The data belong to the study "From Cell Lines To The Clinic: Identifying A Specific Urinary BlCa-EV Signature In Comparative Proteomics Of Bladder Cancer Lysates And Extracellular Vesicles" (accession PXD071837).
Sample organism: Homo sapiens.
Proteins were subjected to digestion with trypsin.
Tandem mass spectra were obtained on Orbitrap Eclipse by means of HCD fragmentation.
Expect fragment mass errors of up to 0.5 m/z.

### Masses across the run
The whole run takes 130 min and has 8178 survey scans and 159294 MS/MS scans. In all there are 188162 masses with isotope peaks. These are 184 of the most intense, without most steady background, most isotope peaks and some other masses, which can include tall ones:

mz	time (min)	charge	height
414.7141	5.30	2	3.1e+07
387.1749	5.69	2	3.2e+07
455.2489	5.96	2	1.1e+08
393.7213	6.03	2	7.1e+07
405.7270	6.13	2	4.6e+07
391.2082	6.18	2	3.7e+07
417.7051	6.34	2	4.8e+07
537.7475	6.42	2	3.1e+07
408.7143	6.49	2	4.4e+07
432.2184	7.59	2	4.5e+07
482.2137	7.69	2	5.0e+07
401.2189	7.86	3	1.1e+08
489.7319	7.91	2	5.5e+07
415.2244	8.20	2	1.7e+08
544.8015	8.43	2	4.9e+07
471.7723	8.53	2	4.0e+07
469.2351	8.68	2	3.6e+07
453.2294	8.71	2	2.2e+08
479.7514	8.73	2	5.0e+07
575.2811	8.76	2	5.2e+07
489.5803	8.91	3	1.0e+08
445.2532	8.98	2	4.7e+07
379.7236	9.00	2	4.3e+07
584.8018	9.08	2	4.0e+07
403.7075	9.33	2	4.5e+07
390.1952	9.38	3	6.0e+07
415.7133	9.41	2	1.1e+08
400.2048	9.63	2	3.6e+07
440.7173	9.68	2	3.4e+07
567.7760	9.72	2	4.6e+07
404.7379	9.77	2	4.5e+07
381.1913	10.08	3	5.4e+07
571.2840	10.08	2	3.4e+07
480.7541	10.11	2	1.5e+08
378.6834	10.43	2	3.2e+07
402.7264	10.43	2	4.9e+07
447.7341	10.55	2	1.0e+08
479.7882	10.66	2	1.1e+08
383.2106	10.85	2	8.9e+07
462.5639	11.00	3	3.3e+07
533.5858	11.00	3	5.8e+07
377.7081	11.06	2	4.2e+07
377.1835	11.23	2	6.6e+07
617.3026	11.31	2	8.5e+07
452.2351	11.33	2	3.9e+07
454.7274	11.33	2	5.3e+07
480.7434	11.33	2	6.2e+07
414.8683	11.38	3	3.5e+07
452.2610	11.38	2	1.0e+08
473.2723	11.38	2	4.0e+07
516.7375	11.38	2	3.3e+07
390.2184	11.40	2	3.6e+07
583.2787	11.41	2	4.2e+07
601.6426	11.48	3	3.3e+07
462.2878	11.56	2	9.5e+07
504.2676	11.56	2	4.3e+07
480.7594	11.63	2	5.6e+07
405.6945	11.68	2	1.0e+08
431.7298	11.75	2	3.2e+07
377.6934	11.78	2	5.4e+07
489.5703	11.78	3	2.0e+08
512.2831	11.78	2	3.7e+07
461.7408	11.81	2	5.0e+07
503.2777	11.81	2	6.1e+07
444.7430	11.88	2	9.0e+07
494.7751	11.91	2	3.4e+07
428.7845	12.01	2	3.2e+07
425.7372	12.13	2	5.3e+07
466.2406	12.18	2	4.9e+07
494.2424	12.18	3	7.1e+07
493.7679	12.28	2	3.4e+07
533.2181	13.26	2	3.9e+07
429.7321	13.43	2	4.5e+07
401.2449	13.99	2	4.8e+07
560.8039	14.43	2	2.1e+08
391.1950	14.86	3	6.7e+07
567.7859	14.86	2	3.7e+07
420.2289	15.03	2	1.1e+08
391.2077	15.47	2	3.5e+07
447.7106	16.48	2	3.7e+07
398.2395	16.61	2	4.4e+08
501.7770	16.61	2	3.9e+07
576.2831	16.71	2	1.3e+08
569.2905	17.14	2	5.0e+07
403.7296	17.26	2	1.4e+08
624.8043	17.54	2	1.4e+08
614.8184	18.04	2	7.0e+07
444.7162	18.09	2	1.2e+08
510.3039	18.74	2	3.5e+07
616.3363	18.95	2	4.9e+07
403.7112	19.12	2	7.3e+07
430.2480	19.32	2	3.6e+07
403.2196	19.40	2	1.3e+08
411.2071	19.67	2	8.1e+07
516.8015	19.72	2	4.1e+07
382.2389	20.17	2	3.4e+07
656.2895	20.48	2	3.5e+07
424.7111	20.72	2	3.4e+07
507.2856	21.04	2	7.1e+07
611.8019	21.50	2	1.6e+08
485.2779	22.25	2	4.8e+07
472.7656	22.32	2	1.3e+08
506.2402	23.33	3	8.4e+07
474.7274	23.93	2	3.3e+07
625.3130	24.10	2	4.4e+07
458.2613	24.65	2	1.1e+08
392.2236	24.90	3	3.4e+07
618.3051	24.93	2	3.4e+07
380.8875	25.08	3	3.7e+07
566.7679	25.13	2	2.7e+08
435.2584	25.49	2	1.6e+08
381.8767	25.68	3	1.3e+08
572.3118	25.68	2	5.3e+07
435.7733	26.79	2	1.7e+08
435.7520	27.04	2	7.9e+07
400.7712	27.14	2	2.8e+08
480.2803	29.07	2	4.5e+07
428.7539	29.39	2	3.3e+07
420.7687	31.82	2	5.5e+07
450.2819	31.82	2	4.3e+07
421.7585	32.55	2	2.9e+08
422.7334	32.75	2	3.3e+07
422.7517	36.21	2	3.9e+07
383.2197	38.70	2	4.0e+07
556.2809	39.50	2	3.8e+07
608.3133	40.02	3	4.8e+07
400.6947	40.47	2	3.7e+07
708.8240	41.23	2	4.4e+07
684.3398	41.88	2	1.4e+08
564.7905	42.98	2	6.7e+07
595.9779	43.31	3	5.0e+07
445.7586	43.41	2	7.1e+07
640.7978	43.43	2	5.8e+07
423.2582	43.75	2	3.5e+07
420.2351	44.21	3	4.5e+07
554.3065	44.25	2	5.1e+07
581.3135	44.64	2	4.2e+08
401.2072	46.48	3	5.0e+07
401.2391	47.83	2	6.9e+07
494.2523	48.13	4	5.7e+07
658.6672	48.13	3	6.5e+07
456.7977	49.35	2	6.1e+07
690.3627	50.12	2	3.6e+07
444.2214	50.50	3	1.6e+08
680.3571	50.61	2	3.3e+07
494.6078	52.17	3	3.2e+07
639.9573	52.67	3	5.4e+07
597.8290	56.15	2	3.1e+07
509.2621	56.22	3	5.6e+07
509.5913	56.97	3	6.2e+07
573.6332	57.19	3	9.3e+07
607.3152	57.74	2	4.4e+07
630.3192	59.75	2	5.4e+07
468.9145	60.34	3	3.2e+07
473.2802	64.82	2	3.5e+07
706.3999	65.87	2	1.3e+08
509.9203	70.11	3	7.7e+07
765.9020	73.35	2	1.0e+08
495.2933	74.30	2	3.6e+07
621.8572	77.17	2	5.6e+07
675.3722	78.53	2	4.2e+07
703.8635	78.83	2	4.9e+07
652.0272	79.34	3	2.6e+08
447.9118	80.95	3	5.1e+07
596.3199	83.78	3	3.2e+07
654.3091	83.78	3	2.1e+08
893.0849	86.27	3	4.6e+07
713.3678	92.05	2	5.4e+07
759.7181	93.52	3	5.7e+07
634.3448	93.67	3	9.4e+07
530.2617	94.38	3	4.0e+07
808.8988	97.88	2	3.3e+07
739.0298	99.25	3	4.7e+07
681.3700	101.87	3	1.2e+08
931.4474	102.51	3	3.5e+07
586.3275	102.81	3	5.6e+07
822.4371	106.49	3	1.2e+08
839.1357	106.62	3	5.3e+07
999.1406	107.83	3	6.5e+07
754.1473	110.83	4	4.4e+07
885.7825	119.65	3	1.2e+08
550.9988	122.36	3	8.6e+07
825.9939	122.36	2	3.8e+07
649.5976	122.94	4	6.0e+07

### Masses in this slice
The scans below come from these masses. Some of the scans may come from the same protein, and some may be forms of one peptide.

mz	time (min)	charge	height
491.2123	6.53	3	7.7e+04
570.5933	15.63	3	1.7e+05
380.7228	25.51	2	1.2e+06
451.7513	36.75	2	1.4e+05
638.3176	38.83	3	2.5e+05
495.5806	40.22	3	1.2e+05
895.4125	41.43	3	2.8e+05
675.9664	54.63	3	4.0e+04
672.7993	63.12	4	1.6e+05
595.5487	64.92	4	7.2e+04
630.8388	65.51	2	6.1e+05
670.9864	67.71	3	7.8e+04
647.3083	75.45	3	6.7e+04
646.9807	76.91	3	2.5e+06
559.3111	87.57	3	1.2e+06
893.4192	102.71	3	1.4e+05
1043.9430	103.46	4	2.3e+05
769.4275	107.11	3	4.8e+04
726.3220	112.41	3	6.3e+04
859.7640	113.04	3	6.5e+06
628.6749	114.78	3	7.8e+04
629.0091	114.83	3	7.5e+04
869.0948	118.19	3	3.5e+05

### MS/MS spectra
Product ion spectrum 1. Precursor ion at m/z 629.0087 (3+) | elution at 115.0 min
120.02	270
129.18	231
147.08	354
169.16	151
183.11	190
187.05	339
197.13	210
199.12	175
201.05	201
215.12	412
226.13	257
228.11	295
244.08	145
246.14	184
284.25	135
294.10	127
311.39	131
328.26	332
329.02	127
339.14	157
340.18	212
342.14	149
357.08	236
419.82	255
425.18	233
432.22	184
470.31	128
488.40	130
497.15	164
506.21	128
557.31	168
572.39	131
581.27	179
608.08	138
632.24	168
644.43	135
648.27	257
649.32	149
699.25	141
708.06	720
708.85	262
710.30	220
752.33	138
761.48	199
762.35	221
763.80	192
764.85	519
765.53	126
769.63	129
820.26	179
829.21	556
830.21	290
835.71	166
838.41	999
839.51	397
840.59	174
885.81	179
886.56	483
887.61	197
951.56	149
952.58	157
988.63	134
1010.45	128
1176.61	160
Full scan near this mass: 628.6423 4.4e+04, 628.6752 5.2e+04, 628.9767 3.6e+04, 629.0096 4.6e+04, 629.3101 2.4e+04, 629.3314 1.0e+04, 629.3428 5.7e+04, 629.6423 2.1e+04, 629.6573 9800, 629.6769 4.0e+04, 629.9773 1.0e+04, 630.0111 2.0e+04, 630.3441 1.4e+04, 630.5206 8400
Putative IDs:
1. LNEIEAALRELEAEGVK with an M+1 precursor (near certain, 99%)
Protein: [F-actin]-monooxygenase MICAL1 (MICAL1, Q8TDZ2)
Interpreted peaks: y13^2 = 708.06, y15^2 = 829.21, y14^2 = 764.85, y1 = 147.08, b2 = 228.11, b3 = 357.08, b3-NH3 = 340.18, y2 = 246.14, y4 = 432.22, y16^2 = 885.81, b5-H2O = 581.27, y6 = 632.24, b3-H2O = 339.14, y11^2 = 608.08, y10^2 = 572.39, b9 = 1010.45, b9^2 = 506.21, b4 = 470.31

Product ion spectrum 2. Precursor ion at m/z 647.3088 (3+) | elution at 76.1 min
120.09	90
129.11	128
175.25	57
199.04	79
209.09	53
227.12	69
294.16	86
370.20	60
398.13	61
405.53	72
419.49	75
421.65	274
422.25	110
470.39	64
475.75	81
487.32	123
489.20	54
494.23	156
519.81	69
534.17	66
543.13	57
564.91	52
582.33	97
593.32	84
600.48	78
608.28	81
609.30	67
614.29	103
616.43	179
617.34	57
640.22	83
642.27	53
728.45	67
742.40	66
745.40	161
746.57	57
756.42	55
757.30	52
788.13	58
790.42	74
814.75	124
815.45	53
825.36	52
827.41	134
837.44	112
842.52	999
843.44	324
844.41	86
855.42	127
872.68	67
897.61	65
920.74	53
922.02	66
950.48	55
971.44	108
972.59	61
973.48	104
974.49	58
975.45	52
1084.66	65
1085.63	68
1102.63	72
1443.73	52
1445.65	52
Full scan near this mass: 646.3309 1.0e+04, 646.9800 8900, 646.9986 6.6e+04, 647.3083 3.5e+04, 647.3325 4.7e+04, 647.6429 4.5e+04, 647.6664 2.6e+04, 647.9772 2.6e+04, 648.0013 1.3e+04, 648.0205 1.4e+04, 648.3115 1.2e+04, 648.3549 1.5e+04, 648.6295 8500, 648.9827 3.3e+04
Putative IDs:
1. VPDGKPENEFAFN[+0.9840]AEFK (very likely, 90%)
Protein: Inorganic pyrophosphatase (PPA1, Q15181)
Interpreted peaks: y4 = 494.23, y7 = 827.41, y1-H2O = 129.11, y14^2 or b15-H2O^2 = 814.75, b8 = 837.44, y16^3 = 614.29, y15^3 = 582.33, F immonium = 120.09, y2 = 294.16, b8^2 = 419.49, y15^2 = 872.68, b16^2 = 897.61, y6 = 756.42, y12 = 1443.73

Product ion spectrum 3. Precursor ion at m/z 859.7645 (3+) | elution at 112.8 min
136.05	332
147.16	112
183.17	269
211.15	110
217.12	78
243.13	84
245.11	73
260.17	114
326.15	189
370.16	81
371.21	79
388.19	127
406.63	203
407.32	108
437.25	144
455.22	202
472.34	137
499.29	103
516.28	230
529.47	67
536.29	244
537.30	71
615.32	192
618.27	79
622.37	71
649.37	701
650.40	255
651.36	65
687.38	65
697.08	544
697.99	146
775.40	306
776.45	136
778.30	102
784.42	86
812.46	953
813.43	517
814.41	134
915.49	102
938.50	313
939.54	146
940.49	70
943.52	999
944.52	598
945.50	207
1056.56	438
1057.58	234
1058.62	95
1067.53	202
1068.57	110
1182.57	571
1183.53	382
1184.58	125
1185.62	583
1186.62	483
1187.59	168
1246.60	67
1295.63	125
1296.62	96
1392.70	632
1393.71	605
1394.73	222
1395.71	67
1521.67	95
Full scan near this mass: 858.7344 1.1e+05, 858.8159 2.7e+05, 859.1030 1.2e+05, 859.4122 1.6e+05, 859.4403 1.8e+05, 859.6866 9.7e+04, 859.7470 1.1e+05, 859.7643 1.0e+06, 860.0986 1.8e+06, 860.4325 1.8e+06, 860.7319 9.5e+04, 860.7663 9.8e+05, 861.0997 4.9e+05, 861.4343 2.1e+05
Putative IDs:
1. HGLEVIYMIEPIDEYC[+57.0215]VQQLK (near certain, 99%)
Protein: Heat shock protein HSP 90-alpha (HSP90AA1, P07900)
Interpreted peaks: b8 = 943.52, b7 = 812.46, b6 = 649.37, y11 = 1392.70, y11 13C = 1393.71, b8 13C = 944.52, b10 = 1185.62, y9 = 1182.57, y11^2 = 697.08, b7 13C = 813.43, b10 13C = 1186.62, b9 = 1056.56, y9 13C = 1183.53, Y immonium = 136.05, y7 = 938.50, y6 = 775.40, b6 13C = 650.40, b5 = 536.29, b9 13C = 1057.58, y4 = 516.28, b7^2 = 406.63, y8 = 1067.53, y5 = 615.32, y7 13C = 939.54, b4 = 437.25, b8^2 = 472.34, y6 13C = 776.45, y3 = 388.19, y10 = 1295.63, y2 = 260.17, y1 = 147.16, y8 13C = 1068.57, y4-NH3 = 499.29, a8 = 915.49, y10 13C = 1296.62, y12 = 1521.67, a7 = 784.42, y2-NH3 = 243.13, b5 13C = 537.30, b12 = 1395.71

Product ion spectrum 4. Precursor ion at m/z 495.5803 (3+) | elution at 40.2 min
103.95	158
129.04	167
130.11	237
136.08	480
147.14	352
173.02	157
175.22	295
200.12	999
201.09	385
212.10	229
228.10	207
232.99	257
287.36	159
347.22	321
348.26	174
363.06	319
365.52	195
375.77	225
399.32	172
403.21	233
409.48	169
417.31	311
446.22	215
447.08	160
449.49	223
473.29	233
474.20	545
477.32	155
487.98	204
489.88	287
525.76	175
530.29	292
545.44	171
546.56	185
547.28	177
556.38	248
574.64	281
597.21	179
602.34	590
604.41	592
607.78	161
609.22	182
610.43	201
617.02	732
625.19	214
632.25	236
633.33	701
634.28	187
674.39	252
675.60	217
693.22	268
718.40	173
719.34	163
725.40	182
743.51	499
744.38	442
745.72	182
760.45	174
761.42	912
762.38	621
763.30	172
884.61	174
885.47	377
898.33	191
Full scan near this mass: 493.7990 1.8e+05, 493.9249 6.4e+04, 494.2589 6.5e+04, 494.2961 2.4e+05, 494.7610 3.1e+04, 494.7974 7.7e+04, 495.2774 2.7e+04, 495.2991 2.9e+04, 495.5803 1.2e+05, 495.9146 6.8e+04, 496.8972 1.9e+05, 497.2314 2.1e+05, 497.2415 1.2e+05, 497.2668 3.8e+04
Putative IDs:
1. DHRWESGSLLER (near certain, 99%)
Protein: Transcription elongation regulator 1 (TCERG1, O14776)
Interpreted peaks: y7 = 761.42, y10^2 = 617.02, y3 = 417.31, y1 = 175.22, y4 = 530.29, precursor-H2O^3 = 489.88, y6 = 674.39, y8^2 = 446.22, b9-H2O^2 = 525.76

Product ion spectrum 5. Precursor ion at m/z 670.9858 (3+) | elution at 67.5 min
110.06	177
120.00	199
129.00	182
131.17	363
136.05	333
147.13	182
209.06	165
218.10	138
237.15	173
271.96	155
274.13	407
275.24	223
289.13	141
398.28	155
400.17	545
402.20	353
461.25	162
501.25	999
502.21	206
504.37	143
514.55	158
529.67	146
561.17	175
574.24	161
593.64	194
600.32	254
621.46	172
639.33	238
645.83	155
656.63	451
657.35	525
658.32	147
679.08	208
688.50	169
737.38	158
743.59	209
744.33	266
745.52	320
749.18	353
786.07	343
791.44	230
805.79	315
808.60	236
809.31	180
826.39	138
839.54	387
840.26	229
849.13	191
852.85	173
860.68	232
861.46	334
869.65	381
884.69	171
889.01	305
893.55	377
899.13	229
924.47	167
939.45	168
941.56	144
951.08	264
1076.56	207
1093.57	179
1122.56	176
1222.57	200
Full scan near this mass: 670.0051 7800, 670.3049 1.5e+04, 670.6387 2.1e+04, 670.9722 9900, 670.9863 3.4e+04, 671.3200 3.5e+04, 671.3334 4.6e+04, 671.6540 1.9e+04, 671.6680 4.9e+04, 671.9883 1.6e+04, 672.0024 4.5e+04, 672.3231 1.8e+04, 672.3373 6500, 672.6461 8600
Putative IDs:
1. LC[+57.0215]QLYQEHMAYIGEGAK (near certain, 99%)
Protein: Protein Wnt-5b (WNT5B, Q9H1J7)
Interpreted peaks: b2 = 274.13, y15^2 = 869.65, y13^2 = 749.18, b3 = 402.20, Y immonium = 136.05, y14^2 = 805.79, y8 = 808.60, y10 = 1076.56, y1 = 147.13, H immonium = 110.06, y9 = 939.45, y5 = 461.25, y6 = 574.24, y7 = 737.38, y2 = 218.10

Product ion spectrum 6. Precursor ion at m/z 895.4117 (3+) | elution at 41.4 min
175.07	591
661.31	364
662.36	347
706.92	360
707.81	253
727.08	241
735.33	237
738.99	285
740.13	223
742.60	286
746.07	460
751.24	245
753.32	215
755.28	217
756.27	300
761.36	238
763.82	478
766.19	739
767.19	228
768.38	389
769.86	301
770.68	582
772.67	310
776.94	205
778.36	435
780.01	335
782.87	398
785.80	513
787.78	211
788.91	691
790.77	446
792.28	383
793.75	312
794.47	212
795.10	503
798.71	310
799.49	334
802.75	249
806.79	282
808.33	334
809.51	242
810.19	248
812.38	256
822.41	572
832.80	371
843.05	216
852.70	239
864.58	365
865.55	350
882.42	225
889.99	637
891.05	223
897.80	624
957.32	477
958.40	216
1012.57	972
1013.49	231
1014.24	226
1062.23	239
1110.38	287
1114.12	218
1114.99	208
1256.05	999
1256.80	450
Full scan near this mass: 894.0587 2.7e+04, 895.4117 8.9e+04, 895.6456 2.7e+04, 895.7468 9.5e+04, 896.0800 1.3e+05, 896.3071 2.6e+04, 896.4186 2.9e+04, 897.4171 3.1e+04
Putative IDs:
1. [+42.0106]-MESRDPAQPMSPGEATQSGARPADR (very likely, 85%)
Protein: Myb-binding protein 1A (MYBBP1A, Q9BQG0)
Interpreted peaks: y24^2 or b24^2 = 1256.05, y20^2 = 1012.57, y1 = 175.07, y9 or b8 = 957.32, b14^2 = 778.36, y17^2 or b16^2 = 864.58, b5 = 661.31, y14^2 = 706.92, y16-H2O^2 = 806.79, y8-NH3 or b7-NH3 = 812.38, b21^2 = 1114.12

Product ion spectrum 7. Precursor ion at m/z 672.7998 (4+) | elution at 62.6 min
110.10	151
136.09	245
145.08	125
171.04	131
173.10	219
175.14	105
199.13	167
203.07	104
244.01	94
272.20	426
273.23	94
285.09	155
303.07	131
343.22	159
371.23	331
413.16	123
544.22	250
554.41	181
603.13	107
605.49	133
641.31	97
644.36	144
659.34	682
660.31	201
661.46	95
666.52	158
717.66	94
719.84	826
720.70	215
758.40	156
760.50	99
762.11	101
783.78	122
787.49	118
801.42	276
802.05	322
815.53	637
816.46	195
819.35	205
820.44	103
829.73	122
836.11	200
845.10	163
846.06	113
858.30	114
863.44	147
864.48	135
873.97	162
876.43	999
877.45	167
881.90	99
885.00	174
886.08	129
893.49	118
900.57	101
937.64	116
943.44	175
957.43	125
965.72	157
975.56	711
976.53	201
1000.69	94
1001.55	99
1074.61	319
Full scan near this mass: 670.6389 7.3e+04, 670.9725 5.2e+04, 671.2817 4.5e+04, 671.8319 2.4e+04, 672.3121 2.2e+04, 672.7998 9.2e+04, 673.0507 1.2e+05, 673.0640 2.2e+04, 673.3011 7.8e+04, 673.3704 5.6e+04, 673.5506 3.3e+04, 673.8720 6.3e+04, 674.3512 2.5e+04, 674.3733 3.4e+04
Putative IDs:
1. HFGAEYRDMESDYSGQGVDQLQR (near certain, 99%)
Protein: Thymidylate synthase (TYMS, P04818)
Interpreted peaks: b12^2 = 719.84, y5 = 659.34, y7 = 815.53, b13^2 = 801.42, y4 = 544.22, Y immonium = 136.09, y5 13C = 660.31, y7 13C = 816.46, b9^2 = 554.41, y8 = 943.44, b14^2 = 845.10, y6 = 758.40, b2 = 285.09, H immonium = 110.10, y2 = 303.07, b4 = 413.16, b16^2 = 937.64, y1 = 175.14, y5-H2O = 641.31, y9 = 1000.69

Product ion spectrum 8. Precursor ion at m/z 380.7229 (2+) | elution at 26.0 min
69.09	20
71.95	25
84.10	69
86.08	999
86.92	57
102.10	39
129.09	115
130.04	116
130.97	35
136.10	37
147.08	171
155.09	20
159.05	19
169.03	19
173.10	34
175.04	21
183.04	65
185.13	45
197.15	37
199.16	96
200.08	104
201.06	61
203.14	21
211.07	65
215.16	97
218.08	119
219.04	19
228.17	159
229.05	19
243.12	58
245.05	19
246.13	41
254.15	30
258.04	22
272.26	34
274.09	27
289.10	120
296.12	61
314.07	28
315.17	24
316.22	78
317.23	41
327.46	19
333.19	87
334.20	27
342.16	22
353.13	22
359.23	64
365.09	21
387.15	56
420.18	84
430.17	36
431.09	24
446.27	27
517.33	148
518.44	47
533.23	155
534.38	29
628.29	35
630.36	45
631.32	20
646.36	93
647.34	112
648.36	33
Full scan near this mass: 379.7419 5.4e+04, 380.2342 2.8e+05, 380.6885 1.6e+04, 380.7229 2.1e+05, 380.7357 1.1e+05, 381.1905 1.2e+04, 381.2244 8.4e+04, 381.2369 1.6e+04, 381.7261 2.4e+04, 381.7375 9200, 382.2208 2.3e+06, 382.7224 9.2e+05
Putative IDs:
1. LNIMAAK (very likely, 95%)
Protein: Catenin alpha-1 (CTNNA1, P35221)
Interpreted peaks: y1 = 147.08, b2 = 228.17, y5 = 533.23, y3 = 289.10, y2 = 218.08, y1-NH3 = 130.04, y1-H2O = 129.09, y6 = 647.34, a2 or y2-H2O = 200.08, y4 = 420.18, b2-NH3 = 211.07, y6-NH3 = 630.36, y6 13C = 648.36, y5 13C = 534.38, y6-NH3 13C = 631.32

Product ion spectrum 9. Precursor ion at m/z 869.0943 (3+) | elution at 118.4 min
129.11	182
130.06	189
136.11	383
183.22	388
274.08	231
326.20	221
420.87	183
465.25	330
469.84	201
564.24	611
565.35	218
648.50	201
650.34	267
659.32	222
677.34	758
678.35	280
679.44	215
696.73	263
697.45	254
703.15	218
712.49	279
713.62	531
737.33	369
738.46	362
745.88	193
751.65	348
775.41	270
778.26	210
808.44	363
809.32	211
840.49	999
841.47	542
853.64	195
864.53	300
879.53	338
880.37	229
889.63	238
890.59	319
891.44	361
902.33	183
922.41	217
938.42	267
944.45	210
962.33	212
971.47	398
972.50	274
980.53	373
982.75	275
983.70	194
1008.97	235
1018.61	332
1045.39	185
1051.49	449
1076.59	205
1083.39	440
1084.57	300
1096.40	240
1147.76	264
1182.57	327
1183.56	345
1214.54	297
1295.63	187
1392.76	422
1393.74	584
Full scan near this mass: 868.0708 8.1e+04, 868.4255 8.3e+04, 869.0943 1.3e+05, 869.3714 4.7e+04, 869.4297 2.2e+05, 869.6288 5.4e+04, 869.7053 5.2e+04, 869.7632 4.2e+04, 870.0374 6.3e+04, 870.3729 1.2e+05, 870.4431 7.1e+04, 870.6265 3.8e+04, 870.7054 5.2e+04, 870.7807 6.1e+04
Relative to scan 3, the neutral mass is about 27.99 Da heavier. Shared peaks include scan 3's y6, y7, y9, y10, y11 and y11^2. Shifted by that mass, divided by the ion's charge: scan 3's b4 to 465.25, b5 to 564.24, b6 to 677.34, b7 to 840.49, b7^2 to 420.87.
Putative IDs:
1. [+27.9949]-HGLEVIYMIEPIDEYC[+57.0215]VQQLK (likely, 70%)
Protein: Heat shock protein HSP 90-alpha (HSP90AA1, P07900), if the peptide is right
Interpreted peaks: b7 = 840.49, b6 = 677.34, b5 = 564.24, b7 13C = 841.47, y11 = 1392.76, b8 = 971.47, Y immonium = 136.11, b4 = 465.25, y9 = 1182.57, b6 13C = 678.35, b12^2 = 712.49, b8 13C = 972.50, y6 = 775.41, y7 = 938.42, y11^2 = 696.73, b6-H2O = 659.32, b5 13C = 565.35, y7^2 = 469.84, y10^2 = 648.50, y1-NH3 = 130.06, y10 = 1295.63, b17^2 = 1045.39, b7^2 = 420.87, y1-H2O = 129.11

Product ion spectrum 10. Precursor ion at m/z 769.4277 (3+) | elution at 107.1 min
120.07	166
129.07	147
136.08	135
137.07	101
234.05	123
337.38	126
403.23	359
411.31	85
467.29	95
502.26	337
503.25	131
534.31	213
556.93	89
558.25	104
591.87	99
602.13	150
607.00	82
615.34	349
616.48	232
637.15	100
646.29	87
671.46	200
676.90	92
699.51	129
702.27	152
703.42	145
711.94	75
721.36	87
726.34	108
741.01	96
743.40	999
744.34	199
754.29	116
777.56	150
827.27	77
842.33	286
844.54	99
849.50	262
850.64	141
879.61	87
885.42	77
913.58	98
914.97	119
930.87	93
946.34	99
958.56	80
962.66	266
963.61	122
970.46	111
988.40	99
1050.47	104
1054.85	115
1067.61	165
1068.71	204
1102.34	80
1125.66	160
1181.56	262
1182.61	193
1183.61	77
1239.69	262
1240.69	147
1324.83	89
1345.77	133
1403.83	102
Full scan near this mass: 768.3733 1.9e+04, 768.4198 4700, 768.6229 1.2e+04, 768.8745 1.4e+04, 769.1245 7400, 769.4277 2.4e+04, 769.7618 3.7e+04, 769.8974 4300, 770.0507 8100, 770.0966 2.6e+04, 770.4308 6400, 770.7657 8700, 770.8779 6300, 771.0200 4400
Putative IDs:
1. KYPTVLFIYGGPQVQLVNNR (near certain, 99%)
Protein: Dipeptidyl peptidase 8 (DPP8, Q6V1X1)
Interpreted peaks: y6 = 743.40, y3 = 403.23, y5 = 615.34, y4 = 502.26, y7 = 842.33, b8 = 962.66, b11 = 1239.69, b7 = 849.50, y11 = 1181.56, y9^2 = 534.31, y6 13C = 744.34, F immonium = 120.07, y9 = 1067.61, b9 = 1125.66, b6 = 702.27, b11 13C = 1240.69, b7 13C = 850.64, Y immonium = 136.08, y4 13C = 503.25, b8 13C = 963.61, y8 = 970.46, y6-NH3 = 726.34

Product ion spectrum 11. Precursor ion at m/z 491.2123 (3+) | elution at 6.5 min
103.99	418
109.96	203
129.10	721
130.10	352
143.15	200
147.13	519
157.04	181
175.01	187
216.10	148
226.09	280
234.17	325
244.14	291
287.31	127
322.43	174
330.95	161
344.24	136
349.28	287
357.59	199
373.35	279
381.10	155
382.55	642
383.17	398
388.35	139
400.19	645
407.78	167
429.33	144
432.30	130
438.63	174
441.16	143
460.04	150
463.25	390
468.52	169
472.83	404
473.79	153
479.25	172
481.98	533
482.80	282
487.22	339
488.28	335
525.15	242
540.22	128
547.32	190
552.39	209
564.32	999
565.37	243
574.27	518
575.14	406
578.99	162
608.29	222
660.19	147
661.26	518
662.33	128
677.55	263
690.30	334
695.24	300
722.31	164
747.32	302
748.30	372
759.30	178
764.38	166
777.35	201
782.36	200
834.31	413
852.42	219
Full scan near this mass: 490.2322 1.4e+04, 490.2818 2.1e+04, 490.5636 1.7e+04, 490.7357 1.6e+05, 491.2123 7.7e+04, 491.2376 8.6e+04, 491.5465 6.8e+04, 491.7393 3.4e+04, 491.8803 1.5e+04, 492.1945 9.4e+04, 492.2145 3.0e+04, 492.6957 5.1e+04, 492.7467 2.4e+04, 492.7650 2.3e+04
Putative IDs:
1. DKEDSDSMTNTTK (near certain, 99%)
Protein: Protein AHNAK2 (AHNAK2, Q8IVF2)
Interpreted peaks: y5 = 564.32, y1-H2O = 129.10, y1 = 147.13, M immonium = 103.99, y4 = 463.25, b6 = 690.30, y6 = 695.24, b2 = 244.14, y3 = 349.28, b2-H2O = 226.09, y5 13C = 565.37, b7 = 777.35, y7 = 782.36, b7-H2O = 759.30, y7-H2O = 764.38, a2 = 216.10

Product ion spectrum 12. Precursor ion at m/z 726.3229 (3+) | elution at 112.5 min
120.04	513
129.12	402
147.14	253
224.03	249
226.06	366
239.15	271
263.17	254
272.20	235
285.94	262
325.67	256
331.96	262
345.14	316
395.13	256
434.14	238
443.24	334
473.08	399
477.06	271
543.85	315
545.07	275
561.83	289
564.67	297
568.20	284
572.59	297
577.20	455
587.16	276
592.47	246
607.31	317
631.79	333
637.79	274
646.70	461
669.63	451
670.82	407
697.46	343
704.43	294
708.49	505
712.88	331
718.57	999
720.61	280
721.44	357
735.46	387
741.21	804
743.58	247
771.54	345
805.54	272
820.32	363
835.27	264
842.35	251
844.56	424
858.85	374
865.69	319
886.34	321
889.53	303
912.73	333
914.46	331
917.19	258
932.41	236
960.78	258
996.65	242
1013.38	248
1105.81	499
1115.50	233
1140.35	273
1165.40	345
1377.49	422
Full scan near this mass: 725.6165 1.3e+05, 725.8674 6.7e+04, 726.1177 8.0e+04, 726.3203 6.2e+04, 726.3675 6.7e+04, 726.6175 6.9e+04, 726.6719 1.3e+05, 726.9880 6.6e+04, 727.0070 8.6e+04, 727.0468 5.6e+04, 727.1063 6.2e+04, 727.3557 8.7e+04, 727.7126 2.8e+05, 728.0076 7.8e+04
Putative IDs:
1. QEDKC[+57.0215]GVC[+57.0215]GGDNSHC[+57.0215]KVVK (very likely, 90%)
Protein: A disintegrin and metalloproteinase with thrombospondin motifs 2 (ADAMTS2, O95450)
Interpreted peaks: y1-H2O = 129.12, y3 or a3 = 345.14, y9^2 = 543.85, y10^2 = 572.59, b13^2 = 704.43, precursor-H2O^3 = 720.61, y17^2 = 960.78, b16^2 = 917.19, y1 = 147.14

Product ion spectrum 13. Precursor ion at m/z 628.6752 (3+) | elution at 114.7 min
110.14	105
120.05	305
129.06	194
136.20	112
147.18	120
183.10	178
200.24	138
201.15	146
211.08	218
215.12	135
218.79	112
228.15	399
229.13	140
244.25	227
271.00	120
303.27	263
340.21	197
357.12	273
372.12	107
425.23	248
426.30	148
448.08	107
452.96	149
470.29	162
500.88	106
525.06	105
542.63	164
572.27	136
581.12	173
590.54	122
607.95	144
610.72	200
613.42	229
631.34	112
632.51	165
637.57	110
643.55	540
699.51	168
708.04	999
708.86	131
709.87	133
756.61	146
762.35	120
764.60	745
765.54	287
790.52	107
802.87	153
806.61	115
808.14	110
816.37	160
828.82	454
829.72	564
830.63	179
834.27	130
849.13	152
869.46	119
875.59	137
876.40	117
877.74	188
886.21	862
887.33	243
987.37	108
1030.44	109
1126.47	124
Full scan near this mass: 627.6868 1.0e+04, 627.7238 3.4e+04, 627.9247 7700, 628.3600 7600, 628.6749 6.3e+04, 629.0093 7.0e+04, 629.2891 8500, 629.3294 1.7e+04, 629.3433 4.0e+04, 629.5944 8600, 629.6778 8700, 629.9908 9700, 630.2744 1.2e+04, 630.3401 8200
Putative IDs:
1. LNEIEAALRELEAEGVK (near certain, 99%)
Protein: [F-actin]-monooxygenase MICAL1 (MICAL1, Q8TDZ2)
Interpreted peaks: y13^2 = 708.04, y16^2 = 886.21, y14^2 = 764.60, y12^2 = 643.55, y15^2 = 828.82, b2 = 228.15, b3 = 357.12, y3 = 303.27, b2-NH3 = 211.08, b3-NH3 = 340.21, y1-H2O = 129.06, y6 = 632.51, b4 = 470.29, y11^2 = 607.95, a2 = 200.24, y10^2 = 572.27, y1 = 147.18, b16^2 = 869.46, y9 = 1030.44

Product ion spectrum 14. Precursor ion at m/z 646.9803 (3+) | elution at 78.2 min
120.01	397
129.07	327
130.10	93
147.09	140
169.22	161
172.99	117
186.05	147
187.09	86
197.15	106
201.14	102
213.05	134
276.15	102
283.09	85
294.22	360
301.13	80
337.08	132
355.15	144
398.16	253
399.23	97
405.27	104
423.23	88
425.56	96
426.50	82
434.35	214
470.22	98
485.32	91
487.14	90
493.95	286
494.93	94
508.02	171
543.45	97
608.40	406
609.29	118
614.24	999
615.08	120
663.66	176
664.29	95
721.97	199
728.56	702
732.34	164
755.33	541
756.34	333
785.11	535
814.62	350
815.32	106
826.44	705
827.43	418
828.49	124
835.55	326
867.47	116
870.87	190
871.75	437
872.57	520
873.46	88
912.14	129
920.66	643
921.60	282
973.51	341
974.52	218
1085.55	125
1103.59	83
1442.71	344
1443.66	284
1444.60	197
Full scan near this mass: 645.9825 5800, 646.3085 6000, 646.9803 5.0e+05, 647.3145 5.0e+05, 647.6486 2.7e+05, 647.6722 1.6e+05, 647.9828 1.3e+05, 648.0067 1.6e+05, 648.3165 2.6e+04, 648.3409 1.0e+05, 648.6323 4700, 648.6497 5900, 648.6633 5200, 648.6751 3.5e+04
Putative IDs:
1. VPDGKPENEFAFNAEFK (near certain, 99%)
Protein: Inorganic pyrophosphatase (PPA1, Q15181)
Interpreted peaks: y16^3 = 614.24, y7 = 826.44, y16^2 = 920.66, y6 = 755.33, y15^2 = 871.75, y7 13C = 827.43, y5 = 608.40, F immonium = 120.01, y2 = 294.22, y14^2 = 814.62, y12 = 1442.71, y8 = 973.51, y6 13C = 756.34, y1-H2O = 129.07, y12 13C = 1443.66, y8 13C = 974.52, y12^2 = 721.97, a2 = 169.22, y1 = 147.09, y9-NH3 or a10 = 1085.55, y5 13C = 609.29, b2 = 197.15, y3-H2O = 405.27, y2-H2O = 276.15, y11-H2O^2 = 664.29, y8^2 = 487.14, y3 = 423.23

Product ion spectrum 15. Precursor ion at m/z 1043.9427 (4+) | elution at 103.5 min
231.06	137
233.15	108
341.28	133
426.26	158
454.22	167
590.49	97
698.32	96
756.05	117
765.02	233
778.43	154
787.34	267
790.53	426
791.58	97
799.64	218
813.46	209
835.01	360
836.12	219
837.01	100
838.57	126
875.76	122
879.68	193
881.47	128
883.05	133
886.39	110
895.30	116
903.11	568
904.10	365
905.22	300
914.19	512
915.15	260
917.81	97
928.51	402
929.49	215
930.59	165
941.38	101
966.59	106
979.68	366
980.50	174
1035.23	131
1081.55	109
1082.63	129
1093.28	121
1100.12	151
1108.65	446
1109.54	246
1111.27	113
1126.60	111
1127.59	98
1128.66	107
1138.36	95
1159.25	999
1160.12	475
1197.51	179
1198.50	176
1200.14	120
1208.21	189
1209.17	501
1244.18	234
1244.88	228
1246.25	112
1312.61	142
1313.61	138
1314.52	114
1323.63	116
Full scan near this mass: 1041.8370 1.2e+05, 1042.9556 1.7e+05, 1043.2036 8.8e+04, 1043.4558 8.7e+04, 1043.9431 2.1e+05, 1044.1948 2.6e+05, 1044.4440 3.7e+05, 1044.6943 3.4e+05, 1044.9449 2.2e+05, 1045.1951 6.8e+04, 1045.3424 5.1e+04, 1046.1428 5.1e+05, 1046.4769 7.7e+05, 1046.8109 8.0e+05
Putative IDs:
1. LGLGIDEDDPTADDTSAAVTEEMPPLEGDDDTSRMEEVD and a sodium ion in place of a proton (+21.982 Da), position not fixed by the fragments (toss-up, 40%)
Protein: Heat shock protein HSP 90-alpha (HSP90AA1, P07900), if the peptide is right
Interpreted peaks: y20^2 = 1159.25, y16^2 = 914.19, y19^2 or b22^2 = 1108.65, b9 = 928.51, b20^2 = 979.68, y22^2 = 1244.18, b9 13C = 929.49, b8 = 813.46, b12 = 1197.51, b5 = 454.22, y6 = 778.43, b13 = 1312.61, b13 13C = 1313.61, b4 = 341.28, b11 = 1126.60, y9 = 1081.55, y2 = 233.15, y8 = 966.59, b11 13C = 1127.59, b7 = 698.32

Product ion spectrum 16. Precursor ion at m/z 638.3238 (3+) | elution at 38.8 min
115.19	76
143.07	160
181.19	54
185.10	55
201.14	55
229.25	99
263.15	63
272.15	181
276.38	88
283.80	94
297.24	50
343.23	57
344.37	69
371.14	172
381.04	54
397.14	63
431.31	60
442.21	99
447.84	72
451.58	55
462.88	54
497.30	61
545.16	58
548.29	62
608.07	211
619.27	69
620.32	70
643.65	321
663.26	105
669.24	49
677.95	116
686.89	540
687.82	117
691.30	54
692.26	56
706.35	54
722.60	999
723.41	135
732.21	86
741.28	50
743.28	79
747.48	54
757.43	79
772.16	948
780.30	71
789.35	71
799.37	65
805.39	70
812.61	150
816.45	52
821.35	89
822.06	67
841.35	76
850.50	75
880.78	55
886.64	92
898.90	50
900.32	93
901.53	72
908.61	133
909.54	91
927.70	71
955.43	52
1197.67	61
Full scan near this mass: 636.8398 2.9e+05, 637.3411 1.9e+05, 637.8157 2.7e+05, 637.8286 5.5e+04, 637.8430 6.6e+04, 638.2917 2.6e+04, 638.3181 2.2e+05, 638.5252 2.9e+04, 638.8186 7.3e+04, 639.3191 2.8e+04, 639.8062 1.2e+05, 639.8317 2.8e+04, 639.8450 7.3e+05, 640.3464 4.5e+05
Putative IDs:
1. AAEVVASAMRPGPESPSTR (near certain, 99%)
Protein: Isoform 2 of AP-4 complex accessory subunit Tepsin (TEPSIN, Q96N21-2)
Interpreted peaks: y14^2 = 722.60, y15^2 = 772.16, y13^2 = 686.89, y12^2 = 643.65, y11^2 = 608.07, b3 = 272.15, b4 = 371.14, b2 = 143.07, y13-H2O^2 = 677.95, y4-H2O or a5 = 442.21, y16^2 = 821.35, y2 = 276.38, a2 = 115.19, b13^2 = 619.27

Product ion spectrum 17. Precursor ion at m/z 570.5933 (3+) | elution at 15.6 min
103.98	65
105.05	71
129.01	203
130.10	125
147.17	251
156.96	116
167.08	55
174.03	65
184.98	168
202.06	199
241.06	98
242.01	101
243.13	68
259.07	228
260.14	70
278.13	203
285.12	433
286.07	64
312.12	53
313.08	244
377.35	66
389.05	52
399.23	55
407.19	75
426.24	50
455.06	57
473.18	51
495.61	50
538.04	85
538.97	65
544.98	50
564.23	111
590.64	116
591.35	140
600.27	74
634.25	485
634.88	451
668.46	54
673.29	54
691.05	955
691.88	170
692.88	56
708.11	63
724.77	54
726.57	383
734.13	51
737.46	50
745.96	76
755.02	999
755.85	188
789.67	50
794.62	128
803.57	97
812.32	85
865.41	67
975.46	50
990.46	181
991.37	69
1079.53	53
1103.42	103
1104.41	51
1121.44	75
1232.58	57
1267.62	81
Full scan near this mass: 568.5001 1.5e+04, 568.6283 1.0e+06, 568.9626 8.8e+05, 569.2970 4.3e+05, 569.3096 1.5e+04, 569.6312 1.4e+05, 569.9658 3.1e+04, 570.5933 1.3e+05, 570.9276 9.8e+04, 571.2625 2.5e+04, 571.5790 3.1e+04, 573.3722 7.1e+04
Putative IDs:
1. SNGALSTEEREEEMK (near certain, 99%)
Protein: ELKS/Rab6-interacting/CAST family member 1 (ERC1, Q8IUD2)
Interpreted peaks: y13^2 = 755.02, y11^2 = 691.05, y10^2 = 634.25, y12^2 = 726.57, y1 = 147.17, b4-NH3 = 313.08, b3 = 259.07, y1-H2O = 129.01, y2 = 278.13, b2 = 202.06, b2-NH3 = 184.98, y9^2 = 590.64, b3-NH3 = 242.01, b3-H2O = 241.06, y14^2 = 812.32, y10 = 1267.62, y13-H2O^2 = 745.96, y3 = 407.19, M immonium = 103.98, a2 = 174.03, y8 = 1079.53, b4-H2O = 312.12, b5-NH3 = 426.24

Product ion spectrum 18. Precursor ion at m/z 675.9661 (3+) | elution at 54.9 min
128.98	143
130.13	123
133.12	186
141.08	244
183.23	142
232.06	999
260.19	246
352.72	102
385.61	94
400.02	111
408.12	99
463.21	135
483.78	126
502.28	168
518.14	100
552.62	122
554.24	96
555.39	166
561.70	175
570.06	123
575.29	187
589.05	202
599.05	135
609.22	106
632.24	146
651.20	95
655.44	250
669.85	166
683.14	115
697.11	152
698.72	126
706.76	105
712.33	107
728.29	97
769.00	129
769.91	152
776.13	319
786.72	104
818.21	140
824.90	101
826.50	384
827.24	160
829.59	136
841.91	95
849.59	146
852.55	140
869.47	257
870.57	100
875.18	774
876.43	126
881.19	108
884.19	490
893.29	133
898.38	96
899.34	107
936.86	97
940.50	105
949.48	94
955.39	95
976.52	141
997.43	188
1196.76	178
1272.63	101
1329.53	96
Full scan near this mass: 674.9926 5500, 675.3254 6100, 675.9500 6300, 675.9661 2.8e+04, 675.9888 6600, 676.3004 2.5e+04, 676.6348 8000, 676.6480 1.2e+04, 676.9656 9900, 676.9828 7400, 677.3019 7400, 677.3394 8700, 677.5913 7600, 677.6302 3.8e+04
Putative IDs:
1. C[+57.0215]VC[+57.0215]QQHSEQMYSDLIK (near certain, 98%)
Protein: CDK2-associated and cullin domain-containing protein 1 (CACUL1, Q86Y37)
Interpreted peaks: a2 = 232.06, y14^2 or b14^2 = 884.19, y7 = 869.47, y2 = 260.19, y8 = 997.43, y5 = 575.29, a1 = 133.12, b13^2 = 827.24, b12^2 = 769.91, b15^2 = 940.50, y7 13C = 870.57

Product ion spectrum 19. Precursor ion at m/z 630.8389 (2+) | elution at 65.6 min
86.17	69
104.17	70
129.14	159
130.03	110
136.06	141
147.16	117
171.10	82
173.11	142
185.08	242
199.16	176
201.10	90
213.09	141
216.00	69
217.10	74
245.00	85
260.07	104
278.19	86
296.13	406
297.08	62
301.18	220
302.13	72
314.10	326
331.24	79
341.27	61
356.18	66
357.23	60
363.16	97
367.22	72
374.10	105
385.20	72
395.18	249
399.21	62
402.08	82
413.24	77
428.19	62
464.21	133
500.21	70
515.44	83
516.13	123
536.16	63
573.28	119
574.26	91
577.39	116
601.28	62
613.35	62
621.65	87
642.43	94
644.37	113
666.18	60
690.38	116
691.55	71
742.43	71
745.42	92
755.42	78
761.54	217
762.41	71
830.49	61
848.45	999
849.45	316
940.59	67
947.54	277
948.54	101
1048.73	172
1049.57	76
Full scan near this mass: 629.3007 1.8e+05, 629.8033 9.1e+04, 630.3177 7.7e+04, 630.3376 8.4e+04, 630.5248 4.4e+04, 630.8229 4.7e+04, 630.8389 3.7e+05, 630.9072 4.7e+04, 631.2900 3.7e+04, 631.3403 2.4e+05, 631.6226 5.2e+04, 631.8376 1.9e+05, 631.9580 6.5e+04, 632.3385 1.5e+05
Putative IDs:
1. EAPDSLFAVRR (near certain, 99%)
Protein: Forkhead box protein P3 (FOXP3, Q9BZS1)
Interpreted peaks: y7 = 848.45, y2-NH3 = 314.10, y7 13C = 849.45, b4-H2O = 395.18, y6 = 761.54, a2 = 173.11, b2 = 201.10, precursor-H2O^2 = 621.65, y2 = 331.24, a4 = 385.20, y6 13C = 762.41, b7-H2O = 742.43, b5 = 500.21, L/I immonium = 86.17, b6 = 613.35, y7-H2O = 830.49

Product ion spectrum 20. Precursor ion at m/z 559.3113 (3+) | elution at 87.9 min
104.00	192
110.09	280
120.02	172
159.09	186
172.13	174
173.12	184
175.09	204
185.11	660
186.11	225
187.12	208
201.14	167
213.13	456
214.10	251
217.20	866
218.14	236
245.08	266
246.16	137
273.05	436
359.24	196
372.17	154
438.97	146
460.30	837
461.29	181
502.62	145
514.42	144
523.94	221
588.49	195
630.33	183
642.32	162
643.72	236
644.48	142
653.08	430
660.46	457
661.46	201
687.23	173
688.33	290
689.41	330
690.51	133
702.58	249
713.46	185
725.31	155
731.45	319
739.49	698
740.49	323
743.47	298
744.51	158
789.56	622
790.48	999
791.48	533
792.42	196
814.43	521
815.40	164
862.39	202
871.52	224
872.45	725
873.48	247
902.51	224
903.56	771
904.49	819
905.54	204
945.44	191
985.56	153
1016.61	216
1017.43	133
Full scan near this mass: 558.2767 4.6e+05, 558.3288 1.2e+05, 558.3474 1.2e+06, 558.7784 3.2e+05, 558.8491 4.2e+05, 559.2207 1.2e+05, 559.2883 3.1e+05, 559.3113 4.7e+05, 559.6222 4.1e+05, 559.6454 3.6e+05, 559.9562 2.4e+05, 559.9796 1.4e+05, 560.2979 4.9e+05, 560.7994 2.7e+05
Putative IDs:
1. ATEGATVTLQC[+57.0215]KLRK (toss-up, 60%)
Protein: Isoform 5 of Obscurin (OBSCN, Q5VST9-6) (or a close relative), if the peptide is right
Interpreted peaks: y6-H2O = 814.43, b8 = 731.45, y12^2 = 688.33, y8^2 = 523.94, b4 = 359.24, y7 = 945.44, b2 = 173.12, b7 = 630.33, y6-H2O 13C = 815.40

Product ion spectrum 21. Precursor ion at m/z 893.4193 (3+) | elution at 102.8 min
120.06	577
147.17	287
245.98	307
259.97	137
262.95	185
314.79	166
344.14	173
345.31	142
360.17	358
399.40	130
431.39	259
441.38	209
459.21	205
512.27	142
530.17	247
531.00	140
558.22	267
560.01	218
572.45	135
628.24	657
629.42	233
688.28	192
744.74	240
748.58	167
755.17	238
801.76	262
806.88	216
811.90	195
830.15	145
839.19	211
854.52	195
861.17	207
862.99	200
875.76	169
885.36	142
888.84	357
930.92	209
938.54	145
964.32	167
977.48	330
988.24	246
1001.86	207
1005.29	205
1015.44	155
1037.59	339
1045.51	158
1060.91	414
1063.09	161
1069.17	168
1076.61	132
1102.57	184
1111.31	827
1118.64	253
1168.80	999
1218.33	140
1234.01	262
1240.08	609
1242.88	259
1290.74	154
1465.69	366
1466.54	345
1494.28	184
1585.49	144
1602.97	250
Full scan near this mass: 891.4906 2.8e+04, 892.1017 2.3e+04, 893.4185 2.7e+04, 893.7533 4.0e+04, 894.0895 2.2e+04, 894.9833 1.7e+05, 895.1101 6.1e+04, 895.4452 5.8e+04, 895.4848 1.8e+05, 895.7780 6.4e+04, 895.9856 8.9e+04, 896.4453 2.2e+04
Putative IDs:
1. VPFDVEQNFHPEFDGYEPGEVVK (near certain, 99%)
Protein: Protein-glucosylgalactosylhydroxylysine glucosidase (PGGHG, Q32M88)
Interpreted peaks: y6 = 628.24, F immonium = 120.06, y18^2 = 1060.91, y13 = 1465.69, y13 13C = 1466.54, y9 = 977.48, y2 = 245.98, y1 = 147.17, b5 = 558.22, y14^2 = 801.76, y6 13C = 629.42, b4 = 459.21, b3 = 344.14, y15^2 = 875.76, y6^2 = 314.79, b9 = 1076.61

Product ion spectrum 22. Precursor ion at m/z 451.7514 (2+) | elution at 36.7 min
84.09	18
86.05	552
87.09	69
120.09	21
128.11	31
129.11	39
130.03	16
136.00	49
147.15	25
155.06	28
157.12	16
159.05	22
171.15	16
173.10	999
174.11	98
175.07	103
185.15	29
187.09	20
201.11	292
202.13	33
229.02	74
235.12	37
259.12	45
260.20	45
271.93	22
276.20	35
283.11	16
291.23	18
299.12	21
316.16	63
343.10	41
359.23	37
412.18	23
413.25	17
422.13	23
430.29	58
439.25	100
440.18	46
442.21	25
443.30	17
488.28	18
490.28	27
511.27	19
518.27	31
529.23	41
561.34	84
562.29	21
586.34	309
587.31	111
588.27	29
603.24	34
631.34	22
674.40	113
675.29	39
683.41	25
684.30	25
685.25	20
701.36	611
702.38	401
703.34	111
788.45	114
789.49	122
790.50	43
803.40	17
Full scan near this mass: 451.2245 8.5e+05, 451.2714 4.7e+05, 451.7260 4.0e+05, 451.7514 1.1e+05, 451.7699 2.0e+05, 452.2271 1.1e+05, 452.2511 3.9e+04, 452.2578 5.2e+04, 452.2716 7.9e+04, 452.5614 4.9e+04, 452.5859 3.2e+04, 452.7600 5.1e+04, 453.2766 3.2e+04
Putative IDs:
1. SIDPTLTR (toss-up, 50%)
2. SLDPTITR (toss-up, 50%)
Mass alone cannot separate the I and L versions.
Protein: Sialic acid-binding Ig-like lectin 12 (SIGLEC12, Q96PQ1) (or a close relative)
Interpreted peaks, taking the likeliest candidate: a2 = 173.10, L/I immonium = 86.05, y6 = 702.38, b2 = 201.11, y5 = 587.31, y6 13C = 703.34, y1 = 175.07, b3 = 316.16, y2-NH3 = 259.12, y2 = 276.20, y5 13C = 588.27, y4 = 490.28, y6-H2O = 684.30, y1-H2O = 157.12

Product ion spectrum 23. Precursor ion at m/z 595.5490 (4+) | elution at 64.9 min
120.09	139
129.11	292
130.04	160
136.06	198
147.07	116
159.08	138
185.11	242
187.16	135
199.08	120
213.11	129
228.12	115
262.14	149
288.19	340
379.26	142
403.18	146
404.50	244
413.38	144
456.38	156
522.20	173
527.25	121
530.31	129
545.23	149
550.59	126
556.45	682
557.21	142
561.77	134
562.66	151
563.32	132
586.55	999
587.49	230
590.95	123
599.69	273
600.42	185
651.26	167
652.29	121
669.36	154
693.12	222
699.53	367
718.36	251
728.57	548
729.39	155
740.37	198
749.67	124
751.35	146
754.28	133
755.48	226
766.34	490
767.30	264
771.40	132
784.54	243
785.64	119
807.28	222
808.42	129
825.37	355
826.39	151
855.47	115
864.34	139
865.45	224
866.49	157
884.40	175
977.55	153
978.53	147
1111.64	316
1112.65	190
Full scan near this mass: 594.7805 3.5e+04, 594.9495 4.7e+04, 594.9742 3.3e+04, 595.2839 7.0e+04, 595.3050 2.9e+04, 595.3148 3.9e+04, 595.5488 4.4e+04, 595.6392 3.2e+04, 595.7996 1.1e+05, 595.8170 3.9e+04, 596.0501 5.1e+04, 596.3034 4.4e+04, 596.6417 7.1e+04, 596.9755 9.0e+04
Putative IDs:
1. QHSSSINAVAWSPSGSHVVSVDK (near certain, 99%)
Protein: Autophagy-related protein 16-1 (ATG16L1, Q676U5)
Interpreted peaks: y11^2 = 556.45, y14^2 = 728.57, y7-NH3 = 766.34, b8 = 825.37, y11 = 1111.64, y1-H2O = 129.11, y12^2 = 599.69, y7-NH3 13C = 767.30, b15^2 = 755.48, y13^2 = 693.12, b8-H2O = 807.28, y11 13C = 1112.65, b10-H2O = 977.55, b8 13C = 826.39, y2 = 262.14, y22^3 = 751.35, b8^2 = 413.38, W immonium = 159.08, b7 = 754.28, y5-NH3 = 530.31, b8-H2O 13C = 808.42, b5 = 527.25, y1 = 147.07

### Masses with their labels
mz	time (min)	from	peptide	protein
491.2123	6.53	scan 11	DKEDSDSMTNTTK	AHNAK2
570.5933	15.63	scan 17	SNGALSTEEREEEMK	ERC1
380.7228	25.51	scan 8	LNIMAAK	CTNNA1
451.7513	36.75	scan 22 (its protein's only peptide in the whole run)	SIDPTLTR (I or L uncertain)	SIGLEC12 (or a close relative) (rests on one peptide)
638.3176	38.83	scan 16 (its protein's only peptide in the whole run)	AAEVVASAMRPGPESPSTR	TEPSIN (rests on one peptide)
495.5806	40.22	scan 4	DHRWESGSLLER	TCERG1
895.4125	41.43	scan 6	[+42.0106]-MESRDPAQPMSPGEATQSGARPADR	MYBBP1A
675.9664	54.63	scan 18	C[+57.0215]VC[+57.0215]QQHSEQMYSDLIK	CACUL1
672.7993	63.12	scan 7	HFGAEYRDMESDYSGQGVDQLQR	TYMS
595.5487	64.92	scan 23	QHSSSINAVAWSPSGSHVVSVDK	ATG16L1
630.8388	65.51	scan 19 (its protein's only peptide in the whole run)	EAPDSLFAVRR	FOXP3 (rests on one peptide)
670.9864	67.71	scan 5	LC[+57.0215]QLYQEHMAYIGEGAK	WNT5B
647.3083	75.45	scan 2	VPDGKPENEFAFN[+0.9840]AEFK	PPA1
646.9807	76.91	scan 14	VPDGKPENEFAFNAEFK	PPA1
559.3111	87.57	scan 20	ATEGATVTLQC[+57.0215]KLRK (uncertain)	OBSCN (or a close relative), if the peptide is right
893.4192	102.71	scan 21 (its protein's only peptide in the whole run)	VPFDVEQNFHPEFDGYEPGEVVK	PGGHG (rests on one peptide)
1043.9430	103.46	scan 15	LGLGIDEDDPTADDTSAAVTEEMPPLEGDDDTSRMEEVD with a sodium ion in place of a proton (+21.982 Da); the site is not settled (only a guess)	HSP90AA1, if the peptide is right
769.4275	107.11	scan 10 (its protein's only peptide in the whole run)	KYPTVLFIYGGPQVQLVNNR	DPP8 (rests on one peptide)
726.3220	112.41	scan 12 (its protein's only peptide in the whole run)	QEDKC[+57.0215]GVC[+57.0215]GGDNSHC[+57.0215]KVVK	ADAMTS2 (rests on one peptide)
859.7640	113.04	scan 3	HGLEVIYMIEPIDEYC[+57.0215]VQQLK	HSP90AA1
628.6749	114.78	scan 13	LNEIEAALRELEAEGVK	MICAL1
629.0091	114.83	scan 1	LNEIEAALRELEAEGVK with an M+1 precursor	MICAL1
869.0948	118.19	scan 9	[+27.9949]-HGLEVIYMIEPIDEYC[+57.0215]VQQLK (uncertain)	HSP90AA1, if the peptide is right